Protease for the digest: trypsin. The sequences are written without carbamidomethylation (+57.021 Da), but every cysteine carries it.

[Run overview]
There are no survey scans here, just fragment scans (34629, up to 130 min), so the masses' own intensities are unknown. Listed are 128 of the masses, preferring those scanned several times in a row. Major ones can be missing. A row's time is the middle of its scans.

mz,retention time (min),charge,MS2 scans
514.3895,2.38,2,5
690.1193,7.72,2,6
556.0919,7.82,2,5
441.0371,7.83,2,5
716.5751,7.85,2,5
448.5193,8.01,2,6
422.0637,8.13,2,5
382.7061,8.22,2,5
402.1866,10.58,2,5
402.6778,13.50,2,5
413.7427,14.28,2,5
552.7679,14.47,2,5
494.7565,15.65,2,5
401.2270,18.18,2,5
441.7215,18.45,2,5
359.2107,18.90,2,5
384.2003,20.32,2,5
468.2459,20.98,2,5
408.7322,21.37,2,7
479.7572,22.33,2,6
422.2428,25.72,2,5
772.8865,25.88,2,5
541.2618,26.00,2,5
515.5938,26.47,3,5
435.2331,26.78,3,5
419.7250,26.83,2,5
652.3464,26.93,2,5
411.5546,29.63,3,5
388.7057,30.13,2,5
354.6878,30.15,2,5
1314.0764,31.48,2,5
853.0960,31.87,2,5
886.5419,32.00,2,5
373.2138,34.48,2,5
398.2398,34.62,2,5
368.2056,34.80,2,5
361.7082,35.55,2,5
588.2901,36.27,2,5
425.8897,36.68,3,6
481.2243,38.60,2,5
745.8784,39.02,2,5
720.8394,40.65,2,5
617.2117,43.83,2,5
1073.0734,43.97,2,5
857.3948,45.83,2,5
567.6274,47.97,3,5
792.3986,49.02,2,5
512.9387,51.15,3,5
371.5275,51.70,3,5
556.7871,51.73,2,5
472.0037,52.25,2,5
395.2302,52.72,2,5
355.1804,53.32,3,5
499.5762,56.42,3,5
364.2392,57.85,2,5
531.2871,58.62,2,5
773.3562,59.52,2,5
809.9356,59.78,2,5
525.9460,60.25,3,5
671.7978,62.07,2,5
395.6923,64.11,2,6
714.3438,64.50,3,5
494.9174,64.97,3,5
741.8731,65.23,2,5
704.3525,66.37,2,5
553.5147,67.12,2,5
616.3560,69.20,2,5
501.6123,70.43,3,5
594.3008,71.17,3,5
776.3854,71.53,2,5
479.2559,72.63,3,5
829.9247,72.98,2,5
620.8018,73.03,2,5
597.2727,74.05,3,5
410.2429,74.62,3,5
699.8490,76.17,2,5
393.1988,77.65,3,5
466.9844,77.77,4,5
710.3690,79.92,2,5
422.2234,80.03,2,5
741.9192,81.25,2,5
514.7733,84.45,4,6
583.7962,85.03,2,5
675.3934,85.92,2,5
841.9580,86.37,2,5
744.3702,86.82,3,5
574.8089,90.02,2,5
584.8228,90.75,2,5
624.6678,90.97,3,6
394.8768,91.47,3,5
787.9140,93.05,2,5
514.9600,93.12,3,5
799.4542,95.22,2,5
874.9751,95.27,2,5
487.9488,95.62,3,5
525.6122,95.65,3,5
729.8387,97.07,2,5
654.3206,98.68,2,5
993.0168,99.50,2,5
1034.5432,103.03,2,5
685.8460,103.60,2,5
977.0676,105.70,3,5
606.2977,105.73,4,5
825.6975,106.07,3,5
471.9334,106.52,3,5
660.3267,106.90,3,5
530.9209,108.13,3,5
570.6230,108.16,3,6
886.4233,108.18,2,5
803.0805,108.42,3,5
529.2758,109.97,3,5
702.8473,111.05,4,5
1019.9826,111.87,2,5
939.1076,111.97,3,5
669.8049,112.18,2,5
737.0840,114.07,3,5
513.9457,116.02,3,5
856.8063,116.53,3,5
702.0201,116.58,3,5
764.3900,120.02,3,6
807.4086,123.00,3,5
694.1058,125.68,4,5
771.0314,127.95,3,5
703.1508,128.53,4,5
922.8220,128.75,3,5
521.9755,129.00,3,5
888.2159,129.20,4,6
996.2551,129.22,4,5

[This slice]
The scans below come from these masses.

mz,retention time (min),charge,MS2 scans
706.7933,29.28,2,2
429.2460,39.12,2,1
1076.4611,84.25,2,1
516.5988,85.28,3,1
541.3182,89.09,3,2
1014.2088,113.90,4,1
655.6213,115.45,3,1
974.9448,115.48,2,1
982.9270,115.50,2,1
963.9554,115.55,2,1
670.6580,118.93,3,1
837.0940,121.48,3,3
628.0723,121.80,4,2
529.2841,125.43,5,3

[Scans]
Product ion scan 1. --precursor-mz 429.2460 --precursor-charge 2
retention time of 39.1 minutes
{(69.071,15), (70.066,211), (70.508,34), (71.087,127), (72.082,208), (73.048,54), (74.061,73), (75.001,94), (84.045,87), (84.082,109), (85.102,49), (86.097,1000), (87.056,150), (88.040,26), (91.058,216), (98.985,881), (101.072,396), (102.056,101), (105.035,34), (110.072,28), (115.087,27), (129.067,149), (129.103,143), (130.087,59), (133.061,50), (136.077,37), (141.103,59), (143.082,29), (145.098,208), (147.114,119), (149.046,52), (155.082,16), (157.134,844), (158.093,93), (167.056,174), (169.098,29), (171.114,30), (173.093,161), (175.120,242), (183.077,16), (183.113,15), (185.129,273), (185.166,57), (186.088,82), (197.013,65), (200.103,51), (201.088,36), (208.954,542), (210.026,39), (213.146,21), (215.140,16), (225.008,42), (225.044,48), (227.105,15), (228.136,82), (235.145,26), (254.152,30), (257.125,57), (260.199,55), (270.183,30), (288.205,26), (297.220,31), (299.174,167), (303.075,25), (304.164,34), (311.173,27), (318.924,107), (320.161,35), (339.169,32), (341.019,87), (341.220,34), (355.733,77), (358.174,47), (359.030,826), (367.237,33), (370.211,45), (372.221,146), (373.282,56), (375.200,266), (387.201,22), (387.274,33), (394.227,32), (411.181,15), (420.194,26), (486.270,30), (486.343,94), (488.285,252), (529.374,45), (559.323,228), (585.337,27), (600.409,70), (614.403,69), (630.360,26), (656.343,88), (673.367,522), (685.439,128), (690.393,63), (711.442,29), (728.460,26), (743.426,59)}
Ions assigned: 175.120 = y1; 304.164 = y2; 375.200 = y3; 488.285 = y4; 559.323 = y5; 673.367 = y6; 185.129 = b2; 299.174 = b3; 370.211 = b4; 158.093 = y1-NH3; 358.174 = y3-NH3; 656.343 = y6-NH3; 157.134 = a2; 84.045 = immonium E-H2O; 86.097 = immonium L/I; 87.056 = immonium N; 102.056 = immonium E
Matches:
#1 ALNAIAER - 90%

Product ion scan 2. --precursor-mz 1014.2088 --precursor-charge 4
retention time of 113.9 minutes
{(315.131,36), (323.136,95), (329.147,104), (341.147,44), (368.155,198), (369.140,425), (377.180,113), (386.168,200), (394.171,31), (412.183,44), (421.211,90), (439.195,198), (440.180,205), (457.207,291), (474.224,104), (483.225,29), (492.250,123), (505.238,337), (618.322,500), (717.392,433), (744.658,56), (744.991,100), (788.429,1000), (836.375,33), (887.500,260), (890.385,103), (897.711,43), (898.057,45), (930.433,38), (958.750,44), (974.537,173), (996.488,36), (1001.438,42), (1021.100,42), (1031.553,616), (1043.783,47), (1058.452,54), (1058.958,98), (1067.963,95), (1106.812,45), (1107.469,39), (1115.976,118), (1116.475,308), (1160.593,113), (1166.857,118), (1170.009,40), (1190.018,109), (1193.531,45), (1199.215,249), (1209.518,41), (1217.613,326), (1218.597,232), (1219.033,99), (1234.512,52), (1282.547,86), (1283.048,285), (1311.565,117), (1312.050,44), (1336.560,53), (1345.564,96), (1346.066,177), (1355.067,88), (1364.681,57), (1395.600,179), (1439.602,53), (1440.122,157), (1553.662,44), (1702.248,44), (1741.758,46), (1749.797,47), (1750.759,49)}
Ions assigned: 377.180 = y3; 505.238 = y4; 618.322 = y5; 717.392 = y6; 788.429 = y7; 887.500 = y8; 974.537 = y9; 1031.553 = y10; 1160.593 = y11; 1217.613 = y12; 1364.681 = y13; 386.168 = b4; 457.207 = b5; 368.155 = b4-H2O; 369.140 = b4-NH3; 439.195 = b5-H2O; 440.180 = b5-NH3; 930.433 = b10-H2O; 329.147 = int AADA; 421.211 = int PPPE; 492.250 = int PPPEA
Matches:
#1 QAADAPPPEAPEMFGHHIDGTTGEDDFGEGSVAVLQDSR at M+3 - 90%

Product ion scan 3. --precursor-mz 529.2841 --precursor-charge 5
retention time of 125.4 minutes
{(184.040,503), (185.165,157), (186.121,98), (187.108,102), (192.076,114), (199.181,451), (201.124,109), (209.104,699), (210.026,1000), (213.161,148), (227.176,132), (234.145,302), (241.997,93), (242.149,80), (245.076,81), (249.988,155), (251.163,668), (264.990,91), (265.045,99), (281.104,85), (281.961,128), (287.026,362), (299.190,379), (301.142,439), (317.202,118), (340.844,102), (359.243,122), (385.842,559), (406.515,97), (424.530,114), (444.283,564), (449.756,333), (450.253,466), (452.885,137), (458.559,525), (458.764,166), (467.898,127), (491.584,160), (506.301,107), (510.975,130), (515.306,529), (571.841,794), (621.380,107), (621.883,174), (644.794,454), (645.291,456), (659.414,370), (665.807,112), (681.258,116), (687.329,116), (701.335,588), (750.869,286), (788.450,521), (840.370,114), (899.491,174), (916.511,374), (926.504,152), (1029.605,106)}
Ions assigned: 234.145 = y2; 444.283 = y4; 659.414 = y6; 788.450 = y7; 916.511 = y8; 458.764 = y8++; 1029.605 = y9; 515.306 = y9++; 571.841 = y10++; 621.380 = y11++; 209.104 = b2; 681.258 = b6; 644.794 = b12++; 701.335 = b13++; 750.869 = b14++; 899.491 = y8-NH3; 449.756 = y8-H2O++; 450.253 = y8-NH3++; 506.301 = y9-H2O++; 185.165 = int IV-CO; 199.181 = int LI-CO; 201.124 = int IS; 213.161 = int IV; 227.176 = int LI; 242.149 = int IQ; 245.076 = int DE; 645.291 = b12++ 13C
Matches:
#1 AHDENNAHKVGDIVLIQESKPISK - 90%

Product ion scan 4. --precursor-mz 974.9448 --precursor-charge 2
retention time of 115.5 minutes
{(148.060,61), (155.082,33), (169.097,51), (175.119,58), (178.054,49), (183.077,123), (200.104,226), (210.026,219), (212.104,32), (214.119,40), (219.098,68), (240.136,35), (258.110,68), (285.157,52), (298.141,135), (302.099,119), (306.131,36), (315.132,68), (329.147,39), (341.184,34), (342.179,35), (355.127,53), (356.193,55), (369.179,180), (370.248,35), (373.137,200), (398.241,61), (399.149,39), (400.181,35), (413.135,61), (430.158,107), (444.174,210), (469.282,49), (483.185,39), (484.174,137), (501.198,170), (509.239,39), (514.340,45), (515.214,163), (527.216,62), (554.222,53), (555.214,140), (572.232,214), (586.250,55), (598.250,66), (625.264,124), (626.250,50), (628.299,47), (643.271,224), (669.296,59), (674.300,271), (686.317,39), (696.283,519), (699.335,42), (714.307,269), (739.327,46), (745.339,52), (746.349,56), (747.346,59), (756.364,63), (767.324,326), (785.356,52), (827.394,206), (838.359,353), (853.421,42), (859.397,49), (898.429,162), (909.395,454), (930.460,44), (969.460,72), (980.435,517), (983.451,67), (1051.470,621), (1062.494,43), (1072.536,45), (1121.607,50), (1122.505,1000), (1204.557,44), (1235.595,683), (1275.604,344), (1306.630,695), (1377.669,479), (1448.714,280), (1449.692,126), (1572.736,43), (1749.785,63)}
Ions assigned: no assignments
Matches: unidentified

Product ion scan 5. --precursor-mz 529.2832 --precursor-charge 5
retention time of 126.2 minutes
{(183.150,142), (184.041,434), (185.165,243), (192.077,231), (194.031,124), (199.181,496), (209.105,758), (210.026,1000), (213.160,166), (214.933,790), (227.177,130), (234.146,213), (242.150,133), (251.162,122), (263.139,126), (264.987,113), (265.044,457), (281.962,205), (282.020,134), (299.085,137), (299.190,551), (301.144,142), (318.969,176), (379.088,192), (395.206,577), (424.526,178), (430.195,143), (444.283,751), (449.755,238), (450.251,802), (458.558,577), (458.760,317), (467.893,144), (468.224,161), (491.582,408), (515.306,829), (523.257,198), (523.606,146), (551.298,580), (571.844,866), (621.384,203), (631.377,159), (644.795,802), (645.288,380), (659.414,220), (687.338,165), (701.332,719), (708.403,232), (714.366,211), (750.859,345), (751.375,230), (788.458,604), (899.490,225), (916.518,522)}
The same precursor as scan 3. Shared peaks include that scan's y4, y6, y7, y8, y8++, y9++, y10++ and y11++.
Ions assigned: 234.146 = y2; 444.283 = y4; 659.414 = y6; 788.458 = y7; 916.518 = y8; 458.760 = y8++; 515.306 = y9++; 571.844 = y10++; 621.384 = y11++; 209.105 = b2; 644.795 = b12++; 430.195 = b12+++; 701.332 = b13++; 467.893 = b13+++; 750.859 = b14++; 899.490 = y8-NH3; 449.755 = y8-H2O++; 450.251 = y8-NH3++; 185.165 = int IV-CO; 199.181 = int LI-CO; 213.160 = int IV; 227.177 = int LI; 242.150 = int IQ; 468.224 = b13+++ 13C
Matches:
#1 AHDENNAHKVGDIVLIQESKPISK - 90%

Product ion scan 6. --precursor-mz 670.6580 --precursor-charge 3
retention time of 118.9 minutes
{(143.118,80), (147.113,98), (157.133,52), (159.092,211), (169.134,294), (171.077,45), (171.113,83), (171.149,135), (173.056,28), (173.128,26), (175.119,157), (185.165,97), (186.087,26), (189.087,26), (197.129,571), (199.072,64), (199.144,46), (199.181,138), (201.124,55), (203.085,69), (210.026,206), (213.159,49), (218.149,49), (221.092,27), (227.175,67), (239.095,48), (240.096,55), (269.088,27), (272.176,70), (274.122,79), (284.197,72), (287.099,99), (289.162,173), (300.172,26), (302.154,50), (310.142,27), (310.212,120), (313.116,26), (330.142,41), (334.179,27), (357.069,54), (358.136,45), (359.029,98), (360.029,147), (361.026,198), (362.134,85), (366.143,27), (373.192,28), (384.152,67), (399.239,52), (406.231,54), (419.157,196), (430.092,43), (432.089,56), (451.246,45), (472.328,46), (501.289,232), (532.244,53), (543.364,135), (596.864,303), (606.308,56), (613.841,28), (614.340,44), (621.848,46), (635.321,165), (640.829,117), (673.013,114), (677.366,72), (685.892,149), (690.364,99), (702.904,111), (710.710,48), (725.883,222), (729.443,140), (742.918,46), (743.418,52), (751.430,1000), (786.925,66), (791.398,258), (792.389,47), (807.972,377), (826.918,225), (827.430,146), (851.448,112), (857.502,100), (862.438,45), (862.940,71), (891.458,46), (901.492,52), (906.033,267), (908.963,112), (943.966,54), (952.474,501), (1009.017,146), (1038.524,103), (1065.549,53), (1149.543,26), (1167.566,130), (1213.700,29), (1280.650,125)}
Ions assigned: 147.113 = y1; 218.149 = y2; 406.231 = y4; 677.366 = y6; 792.389 = y7; 891.458 = y8; 1038.524 = y9; 1167.566 = y10; 1280.650 = y11; 640.829 = y11++; 690.364 = y12++; 725.883 = y13++; 791.398 = y14++; 826.918 = y15++; 862.438 = y16++; 173.056 = b2; 287.099 = b3; 358.136 = b4; 201.124 = y2-NH3; 269.088 = b3-H2O; 330.142 = a4; 862.940 = y16++ 13C
Matches:
#1 GDNAAMAVIEFVDRDTSAK - 99%
Likely co-fragmented peptide: IVWLSPSPANNTWAIALR, charge 3, m/z 670.37; its peaks: 175.119 = y1; 213.159 = b2; 399.239 = b3; 472.328 = y4; 543.364 = y5; 729.443 = y6

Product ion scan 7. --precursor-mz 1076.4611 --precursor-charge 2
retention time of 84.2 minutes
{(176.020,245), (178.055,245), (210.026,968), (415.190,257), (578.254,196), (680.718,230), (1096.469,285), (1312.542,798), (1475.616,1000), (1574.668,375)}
Ions assigned: 1096.469 = y9; 1312.542 = y11; 1475.616 = y12; 1574.668 = y13; 415.190 = b4; 578.254 = b5
Matches:
#1 GDIEYVYSENTANNDYER - 90%

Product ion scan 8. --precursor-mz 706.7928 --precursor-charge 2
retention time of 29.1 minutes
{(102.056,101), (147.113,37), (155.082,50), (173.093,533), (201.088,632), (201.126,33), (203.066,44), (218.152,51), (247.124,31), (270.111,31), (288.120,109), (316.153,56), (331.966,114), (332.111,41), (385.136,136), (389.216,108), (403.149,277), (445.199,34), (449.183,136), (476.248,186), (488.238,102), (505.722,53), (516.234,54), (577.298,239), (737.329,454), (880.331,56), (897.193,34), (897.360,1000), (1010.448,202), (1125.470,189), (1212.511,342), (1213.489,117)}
Ions assigned: 147.113 = y1; 218.152 = y2; 389.216 = y4; 476.248 = y5; 577.298 = y6; 737.329 = y7; 897.360 = y8; 449.183 = y8++; 1010.448 = y9; 505.722 = y9++; 1125.470 = y10; 1212.511 = y11; 201.088 = b2; 288.120 = b3; 403.149 = b4; 516.234 = b5; 201.126 = y2-NH3; 880.331 = y8-NH3; 270.111 = b3-H2O; 385.136 = b4-H2O; 173.093 = a2; 488.238 = a5; 203.066 = int SD; 316.153 = int SDI; 332.111 = int ESD; 102.056 = immonium E
Matches:
#1 AESDICCTSGNAK - 99%

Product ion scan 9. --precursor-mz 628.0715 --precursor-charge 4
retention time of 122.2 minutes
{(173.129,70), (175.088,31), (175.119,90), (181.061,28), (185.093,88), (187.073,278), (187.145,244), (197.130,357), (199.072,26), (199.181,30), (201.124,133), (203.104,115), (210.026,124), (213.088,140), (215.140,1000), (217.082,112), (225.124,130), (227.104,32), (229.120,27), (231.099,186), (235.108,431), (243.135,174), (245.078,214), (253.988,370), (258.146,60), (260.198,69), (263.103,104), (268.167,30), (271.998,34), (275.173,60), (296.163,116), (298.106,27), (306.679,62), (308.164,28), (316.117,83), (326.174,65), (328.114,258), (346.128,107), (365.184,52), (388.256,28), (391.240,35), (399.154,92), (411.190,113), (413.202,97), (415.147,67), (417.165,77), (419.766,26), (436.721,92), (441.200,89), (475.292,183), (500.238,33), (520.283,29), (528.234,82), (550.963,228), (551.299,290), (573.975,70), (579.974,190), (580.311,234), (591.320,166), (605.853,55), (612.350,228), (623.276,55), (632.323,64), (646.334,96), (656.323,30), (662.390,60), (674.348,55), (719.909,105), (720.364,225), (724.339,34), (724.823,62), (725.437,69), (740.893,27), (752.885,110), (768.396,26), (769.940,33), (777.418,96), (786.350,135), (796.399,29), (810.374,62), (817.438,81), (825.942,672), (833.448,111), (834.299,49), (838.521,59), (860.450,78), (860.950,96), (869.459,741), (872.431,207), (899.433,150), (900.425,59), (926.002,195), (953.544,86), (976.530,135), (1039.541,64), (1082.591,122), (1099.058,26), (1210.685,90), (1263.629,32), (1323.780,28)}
Ions assigned: 275.173 = y2; 388.256 = y3; 475.292 = y4; 612.350 = y5; 306.679 = y5++; 725.437 = y6; 838.521 = y7; 419.766 = y7++; 953.544 = y8; 1082.591 = y9; 1210.685 = y10; 605.853 = y10++; 1323.780 = y11; 662.390 = y11++; 719.909 = y12++; 777.418 = y13++; 825.942 = y14++; 550.963 = y14+++; 869.459 = y15++; 579.974 = y15+++; 926.002 = y16++; 976.530 = y17++; 243.135 = b2; 258.146 = y2-NH3; 817.438 = y14-NH3++; 860.450 = y15-H2O++; 860.950 = y15-NH3++; 225.124 = b2-H2O; 296.163 = b3-H2O; 411.190 = b4-H2O; 215.140 = a2; 173.129 = int LS-CO; 185.093 = int SP; 187.073 = int AD; 201.124 = int LS; 203.104 = int ET-CO; 213.088 = int PD; 217.082 = int DE-CO; 229.120 = int DL; 231.099 = int ET; 245.078 = int DE; 298.106 = int ADE-H2O; 316.117 = int ADE; 328.114 = int PDD; 346.128 = int DET; 415.147 = int SPDD; 417.165 = int ADET; 441.200 = int PDDL; 551.299 = y14+++ 13C; 580.311 = y15+++ 13C
Matches:
#1 EIADETLSPDDLKEDLIHSLQK - 99%

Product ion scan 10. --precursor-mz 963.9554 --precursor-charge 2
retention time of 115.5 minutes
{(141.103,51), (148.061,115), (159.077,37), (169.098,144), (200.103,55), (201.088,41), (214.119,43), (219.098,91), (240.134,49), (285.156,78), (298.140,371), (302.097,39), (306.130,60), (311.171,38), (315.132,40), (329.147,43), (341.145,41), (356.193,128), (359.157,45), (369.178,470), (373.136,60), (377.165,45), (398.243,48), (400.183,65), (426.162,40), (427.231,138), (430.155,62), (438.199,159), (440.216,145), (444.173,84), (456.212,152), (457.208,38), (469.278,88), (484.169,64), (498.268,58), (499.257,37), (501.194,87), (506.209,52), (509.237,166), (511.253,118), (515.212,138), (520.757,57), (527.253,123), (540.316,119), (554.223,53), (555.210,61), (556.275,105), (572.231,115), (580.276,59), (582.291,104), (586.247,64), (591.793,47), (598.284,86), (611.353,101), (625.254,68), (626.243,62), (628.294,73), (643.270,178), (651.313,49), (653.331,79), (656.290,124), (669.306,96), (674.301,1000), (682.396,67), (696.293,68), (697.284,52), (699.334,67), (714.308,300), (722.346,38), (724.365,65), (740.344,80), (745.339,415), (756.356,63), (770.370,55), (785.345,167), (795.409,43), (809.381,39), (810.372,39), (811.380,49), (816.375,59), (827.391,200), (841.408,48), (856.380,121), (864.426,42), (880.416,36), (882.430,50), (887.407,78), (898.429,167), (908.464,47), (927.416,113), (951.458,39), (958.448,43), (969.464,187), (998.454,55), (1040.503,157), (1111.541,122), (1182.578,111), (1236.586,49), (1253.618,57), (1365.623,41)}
Ions assigned: 148.061 = y1; 219.098 = y2; 306.130 = y3; 377.165 = y4; 506.209 = y5; 674.301 = y7; 745.339 = y8; 816.375 = y9; 887.407 = y10; 958.448 = y11; 200.103 = b2; 315.132 = b3; 430.155 = b4; 501.194 = b5; 572.231 = b6; 643.270 = b7; 714.308 = b8; 827.391 = b9; 898.429 = b10; 969.464 = b11; 1040.503 = b12; 1111.541 = b13; 1182.578 = b14; 1253.618 = b15; 201.088 = y2-H2O; 359.157 = y4-H2O; 656.290 = y7-H2O; 484.169 = b5-NH3; 554.223 = b6-H2O; 555.210 = b6-NH3; 625.254 = b7-H2O; 626.243 = b7-NH3; 696.293 = b8-H2O; 697.284 = b8-NH3; 809.381 = b9-H2O; 810.372 = b9-NH3; 880.416 = b10-H2O; 951.458 = b11-H2O; 1236.586 = b15-NH3; 141.103 = int AP-CO; 159.077 = int AS; 169.098 = int AP; 214.119 = int AAA; 240.134 = int AAP; 285.156 = int AAAA; 298.140 = int PAE; 302.097 = int DDA; 311.171 = int AAAP; 329.147 = int DAAA; 369.178 = int APAE; 373.136 = int DDAA; 456.212 = int PAEAS
Matches:
#1 AQDDAAAAIAAAAAAPAEASAE - 99%

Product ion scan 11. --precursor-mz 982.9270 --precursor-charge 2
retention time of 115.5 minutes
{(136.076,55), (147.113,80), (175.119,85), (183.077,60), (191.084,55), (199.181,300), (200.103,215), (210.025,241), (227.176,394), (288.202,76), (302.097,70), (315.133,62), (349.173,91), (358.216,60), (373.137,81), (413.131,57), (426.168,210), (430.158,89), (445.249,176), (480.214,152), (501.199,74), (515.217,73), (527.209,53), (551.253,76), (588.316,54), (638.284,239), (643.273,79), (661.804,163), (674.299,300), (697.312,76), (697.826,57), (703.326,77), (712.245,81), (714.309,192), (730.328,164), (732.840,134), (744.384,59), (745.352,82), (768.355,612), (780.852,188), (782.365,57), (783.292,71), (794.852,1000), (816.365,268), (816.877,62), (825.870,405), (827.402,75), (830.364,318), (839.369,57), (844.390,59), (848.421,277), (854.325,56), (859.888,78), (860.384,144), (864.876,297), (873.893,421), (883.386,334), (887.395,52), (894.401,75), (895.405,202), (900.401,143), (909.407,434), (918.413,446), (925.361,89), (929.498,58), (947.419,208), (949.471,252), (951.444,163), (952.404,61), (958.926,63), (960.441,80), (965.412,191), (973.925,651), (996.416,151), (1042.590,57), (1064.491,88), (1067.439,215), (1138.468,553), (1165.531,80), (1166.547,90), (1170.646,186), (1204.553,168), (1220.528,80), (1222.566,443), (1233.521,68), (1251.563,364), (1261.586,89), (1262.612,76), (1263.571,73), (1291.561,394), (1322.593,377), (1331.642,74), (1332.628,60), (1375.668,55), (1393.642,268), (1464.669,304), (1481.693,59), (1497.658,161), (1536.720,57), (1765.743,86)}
Relative to scan 10, the neutral mass is about 37.94 Da heavier. Recurring here: scan 10's b2, b3, b4, b5, b7, b8 and b9. Shifted by that mass: scan 10's y7 to 712.245, y8 to 783.292, y9 to 854.325, y10 to 925.361.
Ions assigned: 712.245 = y7; 783.292 = y8; 854.325 = y9; 925.361 = y10; 996.416 = y11; 1067.439 = y12; 1138.468 = y13; 1251.563 = y14; 1322.593 = y15; 1393.642 = y16; 1464.669 = y17; 1765.743 = y20; 200.103 = b2; 315.133 = b3; 430.158 = b4; 501.199 = b5; 643.273 = b7; 714.309 = b8; 827.402 = b9; 183.077 = b2-NH3; 413.131 = b4-NH3; 951.444 = b11-H2O; 973.925 = prec-H2O++; 302.097 = int DDA; 373.137 = int DDAA
Matches:
#1 AQDDAAAAIAAAAAAPAEASAE with a calcium ion in place of two protons (+37.947 Da); the site is not settled - 90%

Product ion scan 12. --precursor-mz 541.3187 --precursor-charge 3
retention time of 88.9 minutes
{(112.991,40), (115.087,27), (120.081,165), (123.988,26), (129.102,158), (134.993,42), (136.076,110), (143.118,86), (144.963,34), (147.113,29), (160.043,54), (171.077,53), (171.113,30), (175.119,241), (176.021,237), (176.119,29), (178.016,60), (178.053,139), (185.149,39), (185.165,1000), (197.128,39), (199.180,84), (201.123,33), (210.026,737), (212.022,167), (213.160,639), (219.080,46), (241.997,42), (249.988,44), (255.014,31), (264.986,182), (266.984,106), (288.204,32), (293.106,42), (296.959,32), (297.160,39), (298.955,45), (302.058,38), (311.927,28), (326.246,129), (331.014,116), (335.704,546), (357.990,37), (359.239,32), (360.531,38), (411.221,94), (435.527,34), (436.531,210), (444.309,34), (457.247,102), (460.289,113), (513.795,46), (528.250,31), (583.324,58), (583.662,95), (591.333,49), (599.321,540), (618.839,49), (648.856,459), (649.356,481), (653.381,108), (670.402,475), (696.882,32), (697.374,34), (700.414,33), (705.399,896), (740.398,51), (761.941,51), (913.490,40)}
Ions assigned: 175.119 = y1; 444.309 = y3; 670.402 = y5; 335.704 = y5++; 913.490 = y8; 457.247 = y8++; 513.795 = y9++; 599.321 = y11++; 648.856 = y12++; 705.399 = y13++; 761.941 = y14++; 213.160 = b2; 326.246 = b3; 653.381 = y5-NH3; 696.882 = y13-NH3++; 185.165 = a2; 143.118 = int LG-CO; 171.113 = int LG; 649.356 = y12++ 13C
Matches:
#1 VILVGNLGADPEIRR - 99%

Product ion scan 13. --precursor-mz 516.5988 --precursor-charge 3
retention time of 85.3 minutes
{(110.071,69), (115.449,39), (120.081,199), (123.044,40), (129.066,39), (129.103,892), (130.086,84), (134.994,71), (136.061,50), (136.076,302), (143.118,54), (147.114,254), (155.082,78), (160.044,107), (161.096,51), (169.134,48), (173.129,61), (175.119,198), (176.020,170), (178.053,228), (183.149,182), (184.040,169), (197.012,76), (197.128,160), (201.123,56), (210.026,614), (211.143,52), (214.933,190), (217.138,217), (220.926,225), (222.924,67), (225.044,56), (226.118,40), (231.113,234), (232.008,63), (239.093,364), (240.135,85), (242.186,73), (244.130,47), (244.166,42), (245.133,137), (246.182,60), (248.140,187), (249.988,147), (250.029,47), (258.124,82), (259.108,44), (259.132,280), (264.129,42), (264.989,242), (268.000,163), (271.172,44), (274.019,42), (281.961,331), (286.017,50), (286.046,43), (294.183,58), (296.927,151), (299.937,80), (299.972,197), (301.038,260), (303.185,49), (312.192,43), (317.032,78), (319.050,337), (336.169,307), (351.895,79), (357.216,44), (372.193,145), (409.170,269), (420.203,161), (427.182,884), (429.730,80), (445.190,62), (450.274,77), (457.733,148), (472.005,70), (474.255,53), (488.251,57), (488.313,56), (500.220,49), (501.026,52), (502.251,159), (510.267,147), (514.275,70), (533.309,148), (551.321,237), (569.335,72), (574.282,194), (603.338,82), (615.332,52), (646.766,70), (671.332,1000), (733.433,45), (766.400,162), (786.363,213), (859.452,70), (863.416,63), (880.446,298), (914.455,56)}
Ions assigned: 175.119 = y1; 420.203 = y4; 259.132 = y5++; 574.282 = y6; 671.332 = y7; 336.169 = y7++; 786.363 = y8; 914.455 = y9; 457.733 = y9++; 514.275 = y10++; 258.124 = b2-H2O; 259.108 = b2-NH3; 372.193 = b3-NH3; 502.251 = b4-H2O; 615.332 = b5-H2O; 859.452 = b7-NH3; 429.730 = b7-H2O++; 248.140 = a2; 510.267 = prec-H2O+++; 357.216 = int IKD; 120.081 = immonium F
Matches:
#1 QFIMIKDPGPGGMR at M+1 - 90%

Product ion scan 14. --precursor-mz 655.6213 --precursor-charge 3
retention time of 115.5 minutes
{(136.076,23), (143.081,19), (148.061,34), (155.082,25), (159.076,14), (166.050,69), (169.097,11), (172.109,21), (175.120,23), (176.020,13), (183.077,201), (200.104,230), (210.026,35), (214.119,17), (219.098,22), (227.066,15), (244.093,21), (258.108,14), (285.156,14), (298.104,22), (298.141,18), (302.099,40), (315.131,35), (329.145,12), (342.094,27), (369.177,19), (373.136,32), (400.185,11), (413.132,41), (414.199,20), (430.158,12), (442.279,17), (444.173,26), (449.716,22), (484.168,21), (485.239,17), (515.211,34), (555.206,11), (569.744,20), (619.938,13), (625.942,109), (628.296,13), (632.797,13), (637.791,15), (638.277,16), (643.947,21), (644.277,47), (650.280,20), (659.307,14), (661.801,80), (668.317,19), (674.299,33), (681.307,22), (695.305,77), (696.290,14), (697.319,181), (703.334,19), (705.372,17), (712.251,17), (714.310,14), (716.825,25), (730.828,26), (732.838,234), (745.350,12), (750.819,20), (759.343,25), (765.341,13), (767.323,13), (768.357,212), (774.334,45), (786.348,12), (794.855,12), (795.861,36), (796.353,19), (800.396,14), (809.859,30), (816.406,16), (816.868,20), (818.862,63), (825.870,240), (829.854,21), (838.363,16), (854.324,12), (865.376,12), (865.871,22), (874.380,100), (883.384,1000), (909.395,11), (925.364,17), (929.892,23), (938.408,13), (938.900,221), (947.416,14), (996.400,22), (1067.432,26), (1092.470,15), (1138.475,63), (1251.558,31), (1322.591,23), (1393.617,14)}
The same neutral mass as scan 11, in a different charge state and at about the same time. The peaks in common include that scan's y9, y10, y11, y12, y13, y14, y15 and y16.
Ions assigned: 148.061 = y1; 219.098 = y2; 712.251 = y7; 854.324 = y9; 925.364 = y10; 996.400 = y11; 1067.432 = y12; 1138.475 = y13; 1251.558 = y14; 1322.591 = y15; 1393.617 = y16; 200.104 = b2; 315.131 = b3; 430.158 = b4; 714.310 = b8; 183.077 = b2-NH3; 298.104 = b3-NH3; 413.132 = b4-NH3; 484.168 = b5-NH3; 555.206 = b6-NH3; 696.290 = b8-H2O; 172.109 = a2
Matches:
#1 AQDDAAAAIAAAAAAPAEASAE with a calcium ion in place of two protons (+37.947 Da) (unlocalised) - 90%

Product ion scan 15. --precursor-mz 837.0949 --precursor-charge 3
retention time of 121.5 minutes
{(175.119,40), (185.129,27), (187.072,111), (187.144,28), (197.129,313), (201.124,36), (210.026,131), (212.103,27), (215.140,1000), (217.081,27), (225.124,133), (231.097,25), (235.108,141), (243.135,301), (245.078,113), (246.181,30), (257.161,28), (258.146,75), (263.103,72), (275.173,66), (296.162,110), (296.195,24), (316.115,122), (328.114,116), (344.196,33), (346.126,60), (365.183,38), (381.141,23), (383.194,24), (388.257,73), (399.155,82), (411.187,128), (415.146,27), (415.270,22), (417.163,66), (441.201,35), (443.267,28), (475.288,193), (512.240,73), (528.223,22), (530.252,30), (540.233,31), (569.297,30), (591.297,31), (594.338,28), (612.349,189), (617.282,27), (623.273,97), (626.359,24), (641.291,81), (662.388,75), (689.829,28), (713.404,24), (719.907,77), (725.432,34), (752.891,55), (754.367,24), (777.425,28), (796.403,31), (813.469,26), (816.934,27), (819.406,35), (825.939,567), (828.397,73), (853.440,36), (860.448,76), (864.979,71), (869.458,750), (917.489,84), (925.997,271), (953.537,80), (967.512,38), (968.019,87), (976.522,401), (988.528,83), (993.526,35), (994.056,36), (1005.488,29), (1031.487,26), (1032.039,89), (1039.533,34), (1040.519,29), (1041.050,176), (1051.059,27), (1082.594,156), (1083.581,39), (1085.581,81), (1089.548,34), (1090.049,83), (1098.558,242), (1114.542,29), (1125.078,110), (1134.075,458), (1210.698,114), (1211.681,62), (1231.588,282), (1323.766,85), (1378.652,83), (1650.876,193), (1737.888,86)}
Same neutral mass as scan 9, in a different charge state. Shared peaks include that scan's y9, y11, y11++, y12++, y14++, y15++, y16++ and y17++.
Ions assigned: 275.173 = y2; 388.257 = y3; 475.288 = y4; 612.349 = y5; 725.432 = y6; 953.537 = y8; 1082.594 = y9; 1323.766 = y11; 662.388 = y11++; 719.907 = y12++; 1650.876 = y14; 825.939 = y14++; 869.458 = y15++; 925.997 = y16++; 976.522 = y17++; 1041.050 = y18++; 1098.558 = y19++; 1134.075 = y20++; 243.135 = b2; 257.161 = y2-H2O; 258.146 = y2-NH3; 594.338 = y5-H2O; 816.934 = y14-H2O++; 860.448 = y15-H2O++; 917.489 = y16-NH3++; 967.512 = y17-H2O++; 968.019 = y17-NH3++; 1032.039 = y18-H2O++; 1089.548 = y19-H2O++; 1090.049 = y19-NH3++; 1125.078 = y20-H2O++; 225.124 = b2-H2O; 296.162 = b3-H2O; 411.187 = b4-H2O; 540.233 = b5-H2O; 754.367 = b7-H2O; 215.140 = a2; 185.129 = int IA; 187.072 = int AD; 201.124 = int LS; 217.081 = int DE-CO; 231.097 = int ET; 245.078 = int DE; 316.115 = int ADE; 328.114 = int PDD; 346.126 = int DET; 415.146 = int SPDD; 417.163 = int ADET; 441.201 = int PDDL; 569.297 = int PDDLK
Matches:
#1 EIADETLSPDDLKEDLIHSLQK - 99%

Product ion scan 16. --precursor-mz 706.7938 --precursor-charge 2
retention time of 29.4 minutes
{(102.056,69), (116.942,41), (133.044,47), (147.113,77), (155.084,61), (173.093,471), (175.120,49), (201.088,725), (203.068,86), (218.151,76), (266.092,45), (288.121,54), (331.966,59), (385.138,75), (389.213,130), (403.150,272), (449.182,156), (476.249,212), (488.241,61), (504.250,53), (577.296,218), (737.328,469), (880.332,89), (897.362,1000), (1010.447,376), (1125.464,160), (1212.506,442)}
The same precursor as scan 8 and at about the same time. Shared peaks include scan 8's y5, y6, y7, y8, y8++, y9, y10 and y11.
Ions assigned: 147.113 = y1; 218.151 = y2; 389.213 = y4; 476.249 = y5; 577.296 = y6; 737.328 = y7; 897.362 = y8; 449.182 = y8++; 1010.447 = y9; 1125.464 = y10; 1212.506 = y11; 201.088 = b2; 288.121 = b3; 403.150 = b4; 880.332 = y8-NH3; 385.138 = b4-H2O; 173.093 = a2; 203.068 = int SD; 102.056 = immonium E; 133.044 = immonium C(cam)
Matches:
#1 AESDICCTSGNAK - 99%

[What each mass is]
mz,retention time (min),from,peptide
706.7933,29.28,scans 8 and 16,AESDICCTSGNAK
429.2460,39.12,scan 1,ALNAIAER
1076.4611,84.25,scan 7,GDIEYVYSENTANNDYER
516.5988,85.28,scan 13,QFIMIKDPGPGGMR at M+1
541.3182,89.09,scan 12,VILVGNLGADPEIRR
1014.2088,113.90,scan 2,QAADAPPPEAPEMFGHHIDGTTGEDDFGEGSVAVLQDSR at M+3
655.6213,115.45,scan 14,AQDDAAAAIAAAAAAPAEASAE with a calcium ion in place of two protons (+37.947 Da); the site is not settled
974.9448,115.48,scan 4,unknown
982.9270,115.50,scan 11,AQDDAAAAIAAAAAAPAEASAE with a calcium ion in place of two protons (+37.947 Da); the site is not settled
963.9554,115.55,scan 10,AQDDAAAAIAAAAAAPAEASAE
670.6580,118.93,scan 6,GDNAAMAVIEFVDRDTSAK
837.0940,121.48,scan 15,EIADETLSPDDLKEDLIHSLQK
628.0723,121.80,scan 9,EIADETLSPDDLKEDLIHSLQK
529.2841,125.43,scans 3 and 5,AHDENNAHKVGDIVLIQESKPISK